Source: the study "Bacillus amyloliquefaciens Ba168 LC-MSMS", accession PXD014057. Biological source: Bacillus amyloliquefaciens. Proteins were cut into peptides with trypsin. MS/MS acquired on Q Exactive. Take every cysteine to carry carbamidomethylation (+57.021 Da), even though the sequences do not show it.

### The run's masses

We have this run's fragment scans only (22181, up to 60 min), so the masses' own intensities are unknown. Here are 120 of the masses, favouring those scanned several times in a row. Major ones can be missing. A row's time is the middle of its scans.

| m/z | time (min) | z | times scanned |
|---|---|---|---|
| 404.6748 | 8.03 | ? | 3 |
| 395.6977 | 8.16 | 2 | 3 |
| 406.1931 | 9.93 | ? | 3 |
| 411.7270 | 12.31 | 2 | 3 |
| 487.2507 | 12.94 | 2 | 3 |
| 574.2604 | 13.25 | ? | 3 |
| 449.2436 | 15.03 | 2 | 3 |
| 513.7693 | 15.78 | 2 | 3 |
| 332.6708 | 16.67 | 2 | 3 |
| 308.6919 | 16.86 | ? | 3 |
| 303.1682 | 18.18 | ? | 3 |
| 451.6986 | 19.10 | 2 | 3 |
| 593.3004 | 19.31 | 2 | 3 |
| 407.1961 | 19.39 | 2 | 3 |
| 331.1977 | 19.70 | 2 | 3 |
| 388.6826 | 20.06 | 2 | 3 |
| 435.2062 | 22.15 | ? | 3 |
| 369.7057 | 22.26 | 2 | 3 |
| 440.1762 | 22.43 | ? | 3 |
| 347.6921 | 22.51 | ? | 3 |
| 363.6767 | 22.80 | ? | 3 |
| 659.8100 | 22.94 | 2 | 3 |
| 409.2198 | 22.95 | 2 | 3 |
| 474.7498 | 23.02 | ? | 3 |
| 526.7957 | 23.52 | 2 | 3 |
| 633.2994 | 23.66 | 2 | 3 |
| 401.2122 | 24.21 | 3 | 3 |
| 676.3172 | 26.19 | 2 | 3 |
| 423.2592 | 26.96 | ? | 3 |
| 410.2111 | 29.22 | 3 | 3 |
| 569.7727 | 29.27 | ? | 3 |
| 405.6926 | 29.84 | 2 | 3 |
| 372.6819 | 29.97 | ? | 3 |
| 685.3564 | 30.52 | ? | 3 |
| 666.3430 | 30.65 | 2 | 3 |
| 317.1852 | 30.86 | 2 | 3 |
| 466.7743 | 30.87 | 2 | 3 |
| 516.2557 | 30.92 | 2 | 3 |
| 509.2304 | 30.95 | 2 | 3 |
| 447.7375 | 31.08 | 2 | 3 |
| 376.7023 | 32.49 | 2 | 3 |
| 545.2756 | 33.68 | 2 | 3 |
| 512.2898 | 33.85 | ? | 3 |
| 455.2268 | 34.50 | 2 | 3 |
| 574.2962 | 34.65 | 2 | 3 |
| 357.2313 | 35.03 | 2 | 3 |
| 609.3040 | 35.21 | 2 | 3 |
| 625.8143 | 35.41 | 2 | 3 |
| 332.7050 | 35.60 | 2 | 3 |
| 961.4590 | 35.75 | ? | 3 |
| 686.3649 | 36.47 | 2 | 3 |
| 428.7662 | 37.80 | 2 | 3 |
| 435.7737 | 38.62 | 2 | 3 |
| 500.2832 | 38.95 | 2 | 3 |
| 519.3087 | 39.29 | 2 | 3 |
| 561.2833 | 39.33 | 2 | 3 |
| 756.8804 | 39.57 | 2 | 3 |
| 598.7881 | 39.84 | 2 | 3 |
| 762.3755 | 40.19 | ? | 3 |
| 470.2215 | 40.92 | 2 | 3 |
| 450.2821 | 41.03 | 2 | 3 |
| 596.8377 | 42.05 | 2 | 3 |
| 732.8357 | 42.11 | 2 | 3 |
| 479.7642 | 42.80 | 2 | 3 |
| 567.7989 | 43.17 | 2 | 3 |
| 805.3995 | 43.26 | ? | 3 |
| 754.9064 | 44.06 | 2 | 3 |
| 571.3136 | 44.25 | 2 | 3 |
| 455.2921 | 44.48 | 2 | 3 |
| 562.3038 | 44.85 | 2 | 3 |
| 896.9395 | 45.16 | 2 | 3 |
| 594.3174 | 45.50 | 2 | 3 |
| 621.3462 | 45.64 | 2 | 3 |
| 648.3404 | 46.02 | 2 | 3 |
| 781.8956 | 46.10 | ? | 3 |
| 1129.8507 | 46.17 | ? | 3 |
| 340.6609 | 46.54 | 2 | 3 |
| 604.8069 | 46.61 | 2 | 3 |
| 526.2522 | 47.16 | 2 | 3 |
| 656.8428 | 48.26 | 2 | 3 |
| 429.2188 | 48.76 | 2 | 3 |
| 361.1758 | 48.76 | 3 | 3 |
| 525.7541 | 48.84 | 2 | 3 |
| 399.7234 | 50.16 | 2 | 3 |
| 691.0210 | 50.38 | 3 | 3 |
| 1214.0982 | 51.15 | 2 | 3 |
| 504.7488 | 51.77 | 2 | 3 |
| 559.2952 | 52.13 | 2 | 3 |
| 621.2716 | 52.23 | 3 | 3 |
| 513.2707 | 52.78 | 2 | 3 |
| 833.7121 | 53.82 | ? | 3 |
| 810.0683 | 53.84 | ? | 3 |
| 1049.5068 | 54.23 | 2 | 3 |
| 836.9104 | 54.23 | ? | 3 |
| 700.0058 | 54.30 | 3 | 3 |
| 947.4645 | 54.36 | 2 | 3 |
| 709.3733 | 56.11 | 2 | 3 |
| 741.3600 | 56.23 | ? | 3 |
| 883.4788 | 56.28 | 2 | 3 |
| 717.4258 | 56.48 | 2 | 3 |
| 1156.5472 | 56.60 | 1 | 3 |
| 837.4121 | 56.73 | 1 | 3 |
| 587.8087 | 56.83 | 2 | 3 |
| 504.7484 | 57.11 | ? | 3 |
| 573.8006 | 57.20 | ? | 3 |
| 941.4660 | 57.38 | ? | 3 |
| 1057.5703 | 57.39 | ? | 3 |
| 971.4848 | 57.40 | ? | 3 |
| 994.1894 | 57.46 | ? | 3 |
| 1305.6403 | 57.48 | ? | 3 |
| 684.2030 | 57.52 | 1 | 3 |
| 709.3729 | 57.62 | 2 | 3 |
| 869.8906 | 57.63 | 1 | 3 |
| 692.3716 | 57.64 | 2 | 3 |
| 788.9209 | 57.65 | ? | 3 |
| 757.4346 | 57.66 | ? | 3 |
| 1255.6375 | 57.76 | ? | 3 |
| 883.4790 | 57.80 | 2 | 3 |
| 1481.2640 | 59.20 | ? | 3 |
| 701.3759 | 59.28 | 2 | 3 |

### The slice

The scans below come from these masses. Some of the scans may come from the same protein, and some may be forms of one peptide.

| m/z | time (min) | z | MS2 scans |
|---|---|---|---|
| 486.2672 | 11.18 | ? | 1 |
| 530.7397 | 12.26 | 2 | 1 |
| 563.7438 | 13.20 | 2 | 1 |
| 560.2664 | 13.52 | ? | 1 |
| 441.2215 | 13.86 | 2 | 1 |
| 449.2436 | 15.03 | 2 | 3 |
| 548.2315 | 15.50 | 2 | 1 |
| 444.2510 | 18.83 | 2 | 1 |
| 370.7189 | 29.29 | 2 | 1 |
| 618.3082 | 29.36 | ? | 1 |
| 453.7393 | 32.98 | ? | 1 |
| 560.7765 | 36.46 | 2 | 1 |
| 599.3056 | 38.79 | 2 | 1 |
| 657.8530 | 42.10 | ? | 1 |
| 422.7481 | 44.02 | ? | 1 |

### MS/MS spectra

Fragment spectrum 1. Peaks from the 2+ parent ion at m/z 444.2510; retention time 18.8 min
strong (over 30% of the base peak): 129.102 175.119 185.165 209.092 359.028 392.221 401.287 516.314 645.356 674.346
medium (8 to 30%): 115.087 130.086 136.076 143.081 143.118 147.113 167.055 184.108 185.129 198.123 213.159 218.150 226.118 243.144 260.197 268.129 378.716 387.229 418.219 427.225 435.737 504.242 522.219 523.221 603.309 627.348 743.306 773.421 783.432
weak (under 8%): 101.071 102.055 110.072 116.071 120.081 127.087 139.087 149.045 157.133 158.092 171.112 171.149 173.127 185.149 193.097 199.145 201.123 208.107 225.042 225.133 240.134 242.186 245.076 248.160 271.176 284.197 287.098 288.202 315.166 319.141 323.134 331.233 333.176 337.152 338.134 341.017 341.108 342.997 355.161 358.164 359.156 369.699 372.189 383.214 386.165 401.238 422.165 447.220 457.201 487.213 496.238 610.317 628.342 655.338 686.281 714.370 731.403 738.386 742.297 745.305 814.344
Sequences that fit:
1. NKEDLIR (prob. 99%)
Ions assigned: 175.119 y1, 288.202 y2, 401.287 y3, 516.314 y4, 645.356 y5, 387.229 y6++, 243.144 b2, 372.189 b3, 487.213 b4, 158.092 y1-NH3, 271.176 y2-NH3, 627.348 y5-H2O, 378.716 y6-NH3++, 225.133 b2-H2O, 226.118 b2-NH3, 355.161 b3-NH3, 435.737 parent-NH3++, 358.164 int. EDL, 102.055 immonium E

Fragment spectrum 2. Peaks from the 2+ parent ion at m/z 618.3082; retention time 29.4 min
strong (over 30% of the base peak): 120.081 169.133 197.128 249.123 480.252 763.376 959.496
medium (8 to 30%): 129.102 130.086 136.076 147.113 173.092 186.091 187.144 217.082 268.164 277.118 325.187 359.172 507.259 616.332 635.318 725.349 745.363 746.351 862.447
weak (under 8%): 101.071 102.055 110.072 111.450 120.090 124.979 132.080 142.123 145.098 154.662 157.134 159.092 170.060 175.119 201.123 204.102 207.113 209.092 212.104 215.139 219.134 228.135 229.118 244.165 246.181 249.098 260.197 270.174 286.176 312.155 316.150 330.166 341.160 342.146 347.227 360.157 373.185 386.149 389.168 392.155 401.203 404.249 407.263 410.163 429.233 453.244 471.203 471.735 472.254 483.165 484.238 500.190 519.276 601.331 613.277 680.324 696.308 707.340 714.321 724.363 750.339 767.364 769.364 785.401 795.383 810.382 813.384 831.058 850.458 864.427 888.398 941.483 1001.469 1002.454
Sequences that fit:
1. FEPVQQCTVK (prob. 99%)
Ions assigned: 147.113 y1, 246.181 y2, 347.227 y3, 507.259 y4, 635.318 y5, 763.376 y6, 862.447 y7, 959.496 y8, 480.252 y8++, 277.118 b2, 129.102 y1-H2O, 130.086 y1-NH3, 745.363 y6-H2O, 746.351 y6-NH3, 373.185 y6-H2O++, 941.483 y8-H2O, 471.735 y8-NH3++, 249.123 a2, 169.133 int. PV-CO, 197.128 int. PV, 201.123 int. TV, 228.135 int. VQ, 325.187 int. PVQ, 453.244 int. PVQQ, 613.277 int. PVQQC, 714.321 int. PVQQCT, 101.071 immonium Q, 102.055 immonium E, 120.081 immonium F

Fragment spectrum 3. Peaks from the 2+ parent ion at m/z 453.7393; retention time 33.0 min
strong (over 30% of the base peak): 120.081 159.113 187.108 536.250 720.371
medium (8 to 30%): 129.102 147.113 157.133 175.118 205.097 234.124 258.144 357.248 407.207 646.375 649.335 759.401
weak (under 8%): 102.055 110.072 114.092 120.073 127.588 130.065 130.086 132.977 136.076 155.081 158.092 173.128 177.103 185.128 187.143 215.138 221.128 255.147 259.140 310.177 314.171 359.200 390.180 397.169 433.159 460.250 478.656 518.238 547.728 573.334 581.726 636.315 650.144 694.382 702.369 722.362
Sequences that fit:
1. SVAIEMTR (prob. 98%)
Ions assigned: 175.118 y1, 407.207 y3, 536.250 y4, 649.335 y5, 720.371 y6, 187.108 b2, 258.144 b3, 158.092 y1-NH3, 259.140 y2-NH3, 390.180 y3-NH3, 518.238 y4-H2O, 159.113 a2, 157.133 int. AI-CO, 185.128 int. AI, 314.171 int. AIE, 102.055 immonium E

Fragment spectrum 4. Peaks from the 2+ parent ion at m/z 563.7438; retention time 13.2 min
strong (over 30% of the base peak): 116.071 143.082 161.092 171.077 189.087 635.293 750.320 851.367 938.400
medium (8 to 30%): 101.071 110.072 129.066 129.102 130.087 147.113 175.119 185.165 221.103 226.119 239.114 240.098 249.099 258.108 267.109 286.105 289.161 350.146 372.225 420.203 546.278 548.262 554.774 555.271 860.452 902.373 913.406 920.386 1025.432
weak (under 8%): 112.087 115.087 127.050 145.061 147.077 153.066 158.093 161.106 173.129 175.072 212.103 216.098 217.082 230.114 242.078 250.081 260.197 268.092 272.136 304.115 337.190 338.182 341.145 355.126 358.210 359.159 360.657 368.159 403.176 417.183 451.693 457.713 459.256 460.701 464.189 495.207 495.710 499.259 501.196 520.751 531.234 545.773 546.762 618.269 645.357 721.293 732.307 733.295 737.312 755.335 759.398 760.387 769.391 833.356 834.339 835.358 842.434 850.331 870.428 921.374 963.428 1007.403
Sequences that fit:
1. TSSTDSQMNR (prob. 99%)
Ions assigned: 175.119 y1, 289.161 y2, 420.203 y3, 548.262 y4, 635.293 y5, 750.320 y6, 851.367 y7, 938.400 y8, 1025.432 y9, 189.087 b2, 158.093 y1-NH3, 272.136 y2-NH3, 403.176 y3-NH3, 531.234 y4-NH3, 618.269 y5-NH3, 732.307 y6-H2O, 733.295 y6-NH3, 833.356 y7-H2O, 834.339 y7-NH3, 417.183 y7-H2O++, 920.386 y8-H2O, 921.374 y8-NH3, 460.701 y8-H2O++, 171.077 b2-H2O, 258.108 b3-H2O, 359.159 b4-H2O, 161.092 a2, 147.077 int. SS-CO, 175.072 int. SS, 216.098 int. SQ, 217.082 int. TD, 286.105 int. STD-H2O, 304.115 int. STD, 101.071 immonium Q, 112.087 immonium R-NH3

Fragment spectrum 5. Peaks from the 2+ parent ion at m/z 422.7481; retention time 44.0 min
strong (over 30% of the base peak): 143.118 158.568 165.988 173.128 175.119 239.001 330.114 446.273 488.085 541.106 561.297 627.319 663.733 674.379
Sequences that fit:
1. GIIDASLR (prob. 99%)
Ions assigned: 175.119 y1, 446.273 y4, 561.297 y5, 674.379 y6, 143.118 a2

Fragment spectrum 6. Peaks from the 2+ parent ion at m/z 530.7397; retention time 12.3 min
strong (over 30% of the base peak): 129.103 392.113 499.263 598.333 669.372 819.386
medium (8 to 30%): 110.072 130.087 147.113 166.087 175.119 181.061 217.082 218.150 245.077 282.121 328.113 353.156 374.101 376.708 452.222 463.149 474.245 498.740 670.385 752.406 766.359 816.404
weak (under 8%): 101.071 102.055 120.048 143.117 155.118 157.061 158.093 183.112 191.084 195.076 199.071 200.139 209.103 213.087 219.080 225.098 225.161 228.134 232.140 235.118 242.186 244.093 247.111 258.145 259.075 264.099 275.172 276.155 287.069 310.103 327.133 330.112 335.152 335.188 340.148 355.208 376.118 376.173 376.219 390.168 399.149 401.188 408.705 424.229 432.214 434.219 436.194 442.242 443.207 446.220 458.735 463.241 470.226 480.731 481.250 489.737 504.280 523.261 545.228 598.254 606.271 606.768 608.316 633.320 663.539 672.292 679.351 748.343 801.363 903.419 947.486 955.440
Sequences that fit: no confident match
Part of the spectrum fits: LKADEQTQK [z=2] - 147.113 y1, 242.186 b2, 275.172 y2, 376.219 y3, 504.280 y4, 633.320 y5, 748.343 y6, 819.386 y7

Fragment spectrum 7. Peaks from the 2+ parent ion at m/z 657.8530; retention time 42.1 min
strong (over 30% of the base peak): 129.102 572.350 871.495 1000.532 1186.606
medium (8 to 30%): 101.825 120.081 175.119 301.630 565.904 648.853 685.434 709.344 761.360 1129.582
Sequences that fit:
1. KGEEGELGINIR (prob. 99%)
Ions assigned: 175.119 y1, 572.350 y5, 685.434 y6, 871.495 y8, 1000.532 y9, 1129.582 y10, 1186.606 y11, 648.853 parent-H2O++

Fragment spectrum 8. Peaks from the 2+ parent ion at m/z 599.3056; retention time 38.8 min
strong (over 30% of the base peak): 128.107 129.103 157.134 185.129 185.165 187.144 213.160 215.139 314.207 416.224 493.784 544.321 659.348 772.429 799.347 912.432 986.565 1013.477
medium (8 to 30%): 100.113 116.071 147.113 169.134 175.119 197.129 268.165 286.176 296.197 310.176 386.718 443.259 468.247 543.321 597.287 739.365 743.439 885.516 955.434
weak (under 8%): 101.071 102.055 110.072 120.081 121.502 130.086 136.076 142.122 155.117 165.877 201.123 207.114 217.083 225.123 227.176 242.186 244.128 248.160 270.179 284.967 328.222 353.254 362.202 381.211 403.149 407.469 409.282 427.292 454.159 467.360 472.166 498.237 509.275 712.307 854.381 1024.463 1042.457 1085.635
Sequences that fit:
1. ALTISDESAYK (prob. 99%)
Ions assigned: 147.113 y1, 310.176 y2, 381.211 y3, 468.247 y4, 597.287 y5, 712.307 y6, 799.347 y7, 912.432 y8, 1013.477 y9, 185.129 b2, 286.176 b3, 129.103 y1-H2O, 130.086 y1-NH3, 498.237 y9-H2O++, 268.165 b3-H2O, 157.134 a2, 328.222 int. LTI, 403.149 int. DESA, 102.055 immonium E, 136.076 immonium Y
Probable co-eluting peptide: IVTLLDKPSGR [z=2] - 175.119 y1, 213.160 b2, 314.207 b3, 416.224 y4, 427.292 b4, 544.321 y5, 659.348 y6, 772.429 y7, 885.516 y8, 986.565 y9, 1085.635 y10

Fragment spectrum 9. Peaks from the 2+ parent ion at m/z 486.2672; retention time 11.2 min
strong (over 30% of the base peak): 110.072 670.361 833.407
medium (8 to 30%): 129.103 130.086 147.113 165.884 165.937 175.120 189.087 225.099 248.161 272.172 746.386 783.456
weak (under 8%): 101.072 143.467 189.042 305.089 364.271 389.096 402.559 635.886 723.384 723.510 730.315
Sequences that fit:
1. STLHRETK (prob. 75%)
Ions assigned: 147.113 y1, 248.161 y2, 670.361 y5, 783.456 y6, 189.087 b2, 129.103 y1-H2O, 130.086 y1-NH3, 110.072 immonium H

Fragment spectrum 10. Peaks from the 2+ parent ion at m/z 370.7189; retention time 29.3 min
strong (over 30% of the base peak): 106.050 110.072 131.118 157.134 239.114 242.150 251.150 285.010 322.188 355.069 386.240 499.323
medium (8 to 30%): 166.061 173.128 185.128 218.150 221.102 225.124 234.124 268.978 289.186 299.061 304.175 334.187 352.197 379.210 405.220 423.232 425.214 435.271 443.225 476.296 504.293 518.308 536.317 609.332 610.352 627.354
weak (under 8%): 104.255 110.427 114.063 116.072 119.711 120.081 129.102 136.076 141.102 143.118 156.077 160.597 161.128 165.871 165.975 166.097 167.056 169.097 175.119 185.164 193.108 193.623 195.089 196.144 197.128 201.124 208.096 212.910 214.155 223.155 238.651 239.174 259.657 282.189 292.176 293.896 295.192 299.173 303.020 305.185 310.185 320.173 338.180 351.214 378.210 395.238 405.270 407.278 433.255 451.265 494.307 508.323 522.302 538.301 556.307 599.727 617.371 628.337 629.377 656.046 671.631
Sequences that fit:
1. LALHTVS (prob. 90%)
Ions assigned: 106.050 y1, 443.225 y4, 556.307 y5, 627.354 y6, 185.128 b2, 435.271 b4, 536.317 b5, 425.214 y4-H2O, 538.301 y5-H2O, 609.332 y6-H2O, 518.308 b5-H2O, 259.657 b5-H2O++, 617.371 b6-H2O, 157.134 a2, 407.278 a4, 508.323 a5, 320.173 int. HTV-H2O, 322.188 int. ALH, 334.187 int. LHT-H2O, 338.180 int. HTV, 352.197 int. LHT, 423.232 int. ALHT, 451.265 int. LHTV, 110.072 immonium H

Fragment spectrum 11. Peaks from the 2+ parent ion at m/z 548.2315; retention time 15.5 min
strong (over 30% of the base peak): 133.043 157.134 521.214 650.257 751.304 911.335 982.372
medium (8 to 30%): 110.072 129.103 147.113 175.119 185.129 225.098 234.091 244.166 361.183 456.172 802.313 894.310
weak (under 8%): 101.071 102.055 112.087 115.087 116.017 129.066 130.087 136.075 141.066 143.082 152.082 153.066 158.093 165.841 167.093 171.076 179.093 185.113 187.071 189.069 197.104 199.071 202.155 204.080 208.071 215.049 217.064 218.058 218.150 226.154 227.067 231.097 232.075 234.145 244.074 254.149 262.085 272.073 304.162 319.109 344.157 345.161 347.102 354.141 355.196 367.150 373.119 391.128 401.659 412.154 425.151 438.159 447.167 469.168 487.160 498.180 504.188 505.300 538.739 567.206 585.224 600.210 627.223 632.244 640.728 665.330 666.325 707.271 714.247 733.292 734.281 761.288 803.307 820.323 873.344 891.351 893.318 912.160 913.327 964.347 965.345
Sequences that fit:
1. LACTECGER (prob. 99%)
Ions assigned: 175.119 y1, 304.162 y2, 361.183 y3, 521.214 y4, 650.257 y5, 751.304 y6, 911.335 y7, 456.172 y7++, 982.372 y8, 185.129 b2, 345.161 b3, 158.093 y1-NH3, 344.157 y3-NH3, 504.188 y4-NH3, 632.244 y5-H2O, 733.292 y6-H2O, 734.281 y6-NH3, 367.150 y6-H2O++, 893.318 y7-H2O, 894.310 y7-NH3, 447.167 y7-H2O++, 965.345 y8-NH3, 157.134 a2, 187.071 int. GE, 204.080 int. AC-CO, 218.058 int. CG, 231.097 int. TE, 232.075 int. AC, 234.091 int. CT-CO, 244.074 int. CT-H2O, 262.085 int. CT, 347.102 int. ECG, 373.119 int. CTE-H2O, 391.128 int. CTE, 102.055 immonium E, 112.087 immonium R-NH3, 133.043 immonium C(cam)

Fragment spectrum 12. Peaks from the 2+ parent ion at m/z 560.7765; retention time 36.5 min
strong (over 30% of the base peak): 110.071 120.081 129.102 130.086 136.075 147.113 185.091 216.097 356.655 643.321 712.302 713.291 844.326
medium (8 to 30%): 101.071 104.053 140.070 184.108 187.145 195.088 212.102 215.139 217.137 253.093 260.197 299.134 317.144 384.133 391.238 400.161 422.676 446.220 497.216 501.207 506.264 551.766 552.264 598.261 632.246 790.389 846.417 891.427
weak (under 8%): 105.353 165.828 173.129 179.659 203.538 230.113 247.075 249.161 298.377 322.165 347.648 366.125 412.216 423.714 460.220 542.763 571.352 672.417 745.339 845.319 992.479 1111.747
Sequences that fit:
1. QTTFHDMIK (prob. 99%)
Ions assigned: 147.113 y1, 260.197 y2, 391.238 y3, 506.264 y4, 643.321 y5, 322.165 y5++, 790.389 y6, 891.427 y7, 446.220 y7++, 992.479 y8, 230.113 b2, 129.102 y1-H2O, 130.086 y1-NH3, 212.102 b2-H2O, 460.220 b4-H2O, 598.261 b5-NH3, 712.302 b6-H2O, 713.291 b6-NH3, 356.655 b6-H2O++, 844.326 b7-NH3, 101.071 a1, 551.766 parent-H2O++, 552.264 parent-NH3++, 247.075 int. DM, 253.093 int. HD, 384.133 int. HDM, 400.161 int. FHD, 497.216 int. HDMI, 501.207 int. TFHD, 104.053 immonium M, 110.071 immonium H, 120.081 immonium F

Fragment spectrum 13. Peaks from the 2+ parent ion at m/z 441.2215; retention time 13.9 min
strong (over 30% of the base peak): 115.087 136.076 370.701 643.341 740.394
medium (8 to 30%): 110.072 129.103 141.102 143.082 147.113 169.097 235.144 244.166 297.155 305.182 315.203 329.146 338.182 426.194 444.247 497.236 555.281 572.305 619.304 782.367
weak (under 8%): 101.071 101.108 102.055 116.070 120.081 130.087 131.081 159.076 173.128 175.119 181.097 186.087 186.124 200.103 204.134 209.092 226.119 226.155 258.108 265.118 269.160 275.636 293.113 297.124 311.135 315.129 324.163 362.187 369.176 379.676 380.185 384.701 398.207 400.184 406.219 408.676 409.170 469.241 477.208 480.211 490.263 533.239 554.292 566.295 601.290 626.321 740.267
Sequences that fit:
1. VYEGQTGK (prob. 99%)
Ions assigned: 147.113 y1, 204.134 y2, 305.182 y3, 490.263 y5, 619.304 y6, 782.367 y7, 129.103 y1-H2O, 130.087 y1-NH3, 186.124 y2-H2O, 601.290 y6-H2O, 235.144 a2, 101.071 immonium Q, 101.108 immonium K, 102.055 immonium E, 136.076 immonium Y

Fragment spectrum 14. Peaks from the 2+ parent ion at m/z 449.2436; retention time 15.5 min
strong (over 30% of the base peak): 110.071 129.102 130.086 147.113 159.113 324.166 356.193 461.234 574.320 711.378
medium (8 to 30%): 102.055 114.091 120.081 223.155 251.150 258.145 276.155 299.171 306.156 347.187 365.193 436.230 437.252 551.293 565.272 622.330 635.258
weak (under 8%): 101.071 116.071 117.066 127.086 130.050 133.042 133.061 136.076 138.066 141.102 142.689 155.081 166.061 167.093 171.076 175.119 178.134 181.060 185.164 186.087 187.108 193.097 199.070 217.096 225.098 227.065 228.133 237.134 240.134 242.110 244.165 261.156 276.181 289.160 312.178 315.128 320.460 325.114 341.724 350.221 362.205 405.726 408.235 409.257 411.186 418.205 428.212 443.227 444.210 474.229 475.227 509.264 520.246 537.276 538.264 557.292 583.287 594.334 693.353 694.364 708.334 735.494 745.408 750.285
Sequences that fit:
1. SVHINAEK (prob. 99%)
Ions assigned: 147.113 y1, 276.155 y2, 461.234 y4, 574.320 y5, 711.378 y6, 356.193 y6++, 405.726 y7++, 187.108 b2, 324.166 b3, 437.252 b4, 551.293 b5, 622.330 b6, 129.102 y1-H2O, 130.086 y1-NH3, 258.145 y2-H2O, 443.227 y4-H2O, 444.210 y4-NH3, 557.292 y5-NH3, 306.156 b3-H2O, 159.113 a2, 409.257 a4, 594.334 a6, 186.087 int. NA, 223.155 int. HI-CO, 228.133 int. IN, 237.134 int. VH, 251.150 int. HI, 299.171 int. INA, 315.128 int. NAE, 365.193 int. HIN, 428.212 int. INAE, 436.230 int. HINA, 102.055 immonium E, 110.071 immonium H

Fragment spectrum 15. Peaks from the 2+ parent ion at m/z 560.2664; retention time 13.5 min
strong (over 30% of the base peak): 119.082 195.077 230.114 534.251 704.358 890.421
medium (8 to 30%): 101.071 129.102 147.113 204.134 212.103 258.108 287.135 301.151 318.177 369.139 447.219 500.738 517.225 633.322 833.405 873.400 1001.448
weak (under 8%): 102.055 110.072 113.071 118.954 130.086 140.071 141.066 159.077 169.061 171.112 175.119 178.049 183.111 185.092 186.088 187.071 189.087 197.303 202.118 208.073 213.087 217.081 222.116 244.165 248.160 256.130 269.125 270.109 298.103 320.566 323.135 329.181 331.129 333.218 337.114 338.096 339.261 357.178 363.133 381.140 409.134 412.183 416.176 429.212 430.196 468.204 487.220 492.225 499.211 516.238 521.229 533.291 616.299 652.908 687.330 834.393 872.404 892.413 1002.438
Sequences that fit:
1. TQGEAVSENGK (prob. 99%)
Ions assigned: 147.113 y1, 204.134 y2, 318.177 y3, 447.219 y4, 534.251 y5, 633.322 y6, 704.358 y7, 833.405 y8, 890.421 y9, 230.114 b2, 287.135 b3, 416.176 b4, 487.220 b5, 129.102 y1-H2O, 130.086 y1-NH3, 301.151 y3-NH3, 429.212 y4-H2O, 430.196 y4-NH3, 516.238 y5-H2O, 517.225 y5-NH3, 616.299 y6-NH3, 687.330 y7-NH3, 872.404 y9-H2O, 873.400 y9-NH3, 1001.448 y10-NH3, 500.738 y10-H2O++, 212.103 b2-H2O, 213.087 b2-NH3, 269.125 b3-H2O, 270.109 b3-NH3, 202.118 a2, 159.077 int. GE-CO, 169.061 int. GE-H2O, 171.112 int. AV, 186.088 int. QG, 187.071 int. GE, 189.087 int. SE-CO, 217.081 int. SE, 258.108 int. GEA, 357.178 int. GEAV, 101.071 immonium Q, 102.055 immonium E

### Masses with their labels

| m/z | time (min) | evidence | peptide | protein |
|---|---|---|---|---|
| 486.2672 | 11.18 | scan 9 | STLHRETK (uncertain) | rpmG, if the peptide is right |
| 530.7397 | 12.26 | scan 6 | not assigned | - |
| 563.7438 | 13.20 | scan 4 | TSSTDSQMNR | deoD |
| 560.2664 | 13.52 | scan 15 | TQGEAVSENGK | Dipeptidase PepV (A0AAP7N717) |
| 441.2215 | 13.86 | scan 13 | VYEGQTGK | Dipeptidase PepV (A0AAP7N717) |
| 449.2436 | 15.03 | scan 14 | SVHINAEK | deoD |
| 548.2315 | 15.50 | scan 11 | LACTECGER | rpmG |
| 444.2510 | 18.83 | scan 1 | NKEDLIR | Dipeptidase PepV (A0AAP7N717) |
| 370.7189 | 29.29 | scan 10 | LALHTVS | deoD |
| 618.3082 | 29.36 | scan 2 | FEPVQQCTVK | 7,8-dihydroneopterin aldolase (A0AAP7T9Q0) |
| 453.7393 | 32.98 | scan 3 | SVAIEMTR | 7,8-dihydroneopterin aldolase (A0AAP7T9Q0) |
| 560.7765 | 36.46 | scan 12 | QTTFHDMIK | deoD |
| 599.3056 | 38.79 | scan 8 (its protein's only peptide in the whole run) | ALTISDESAYK | ABC-2 type transporter transmembrane domain-containing protein (A0AAP7NA80) (rests on one peptide) |
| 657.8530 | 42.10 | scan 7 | KGEEGELGINIR | Dipeptidase PepV (A0AAP7N717) |
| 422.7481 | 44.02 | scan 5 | GIIDASLR | Dipeptidase PepV (A0AAP7N717) |

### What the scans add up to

- Scans 1, 5, 7, 13 and 15: 5 peptides of Dipeptidase PepV (BKP66_10830, A0AAP7N717). These scans cover residues 10-16, 185-192, 248-258, 339-350 and 396-403 of its 464 residues.
- Scans 2 and 3: 2 peptides of 7,8-dihydroneopterin aldolase (BKP66_19405, A0AAP7T9Q0). These scans cover residues 87-96 and 110-117 of its 120 residues.
- Scans 4, 10, 12 and 14: 4 peptides of Purine nucleoside phosphorylase DeoD-type (deoD, A0A9Q3LEX1). These scans cover residues 2-9, 108-117 and 217-232 of its 232 residues.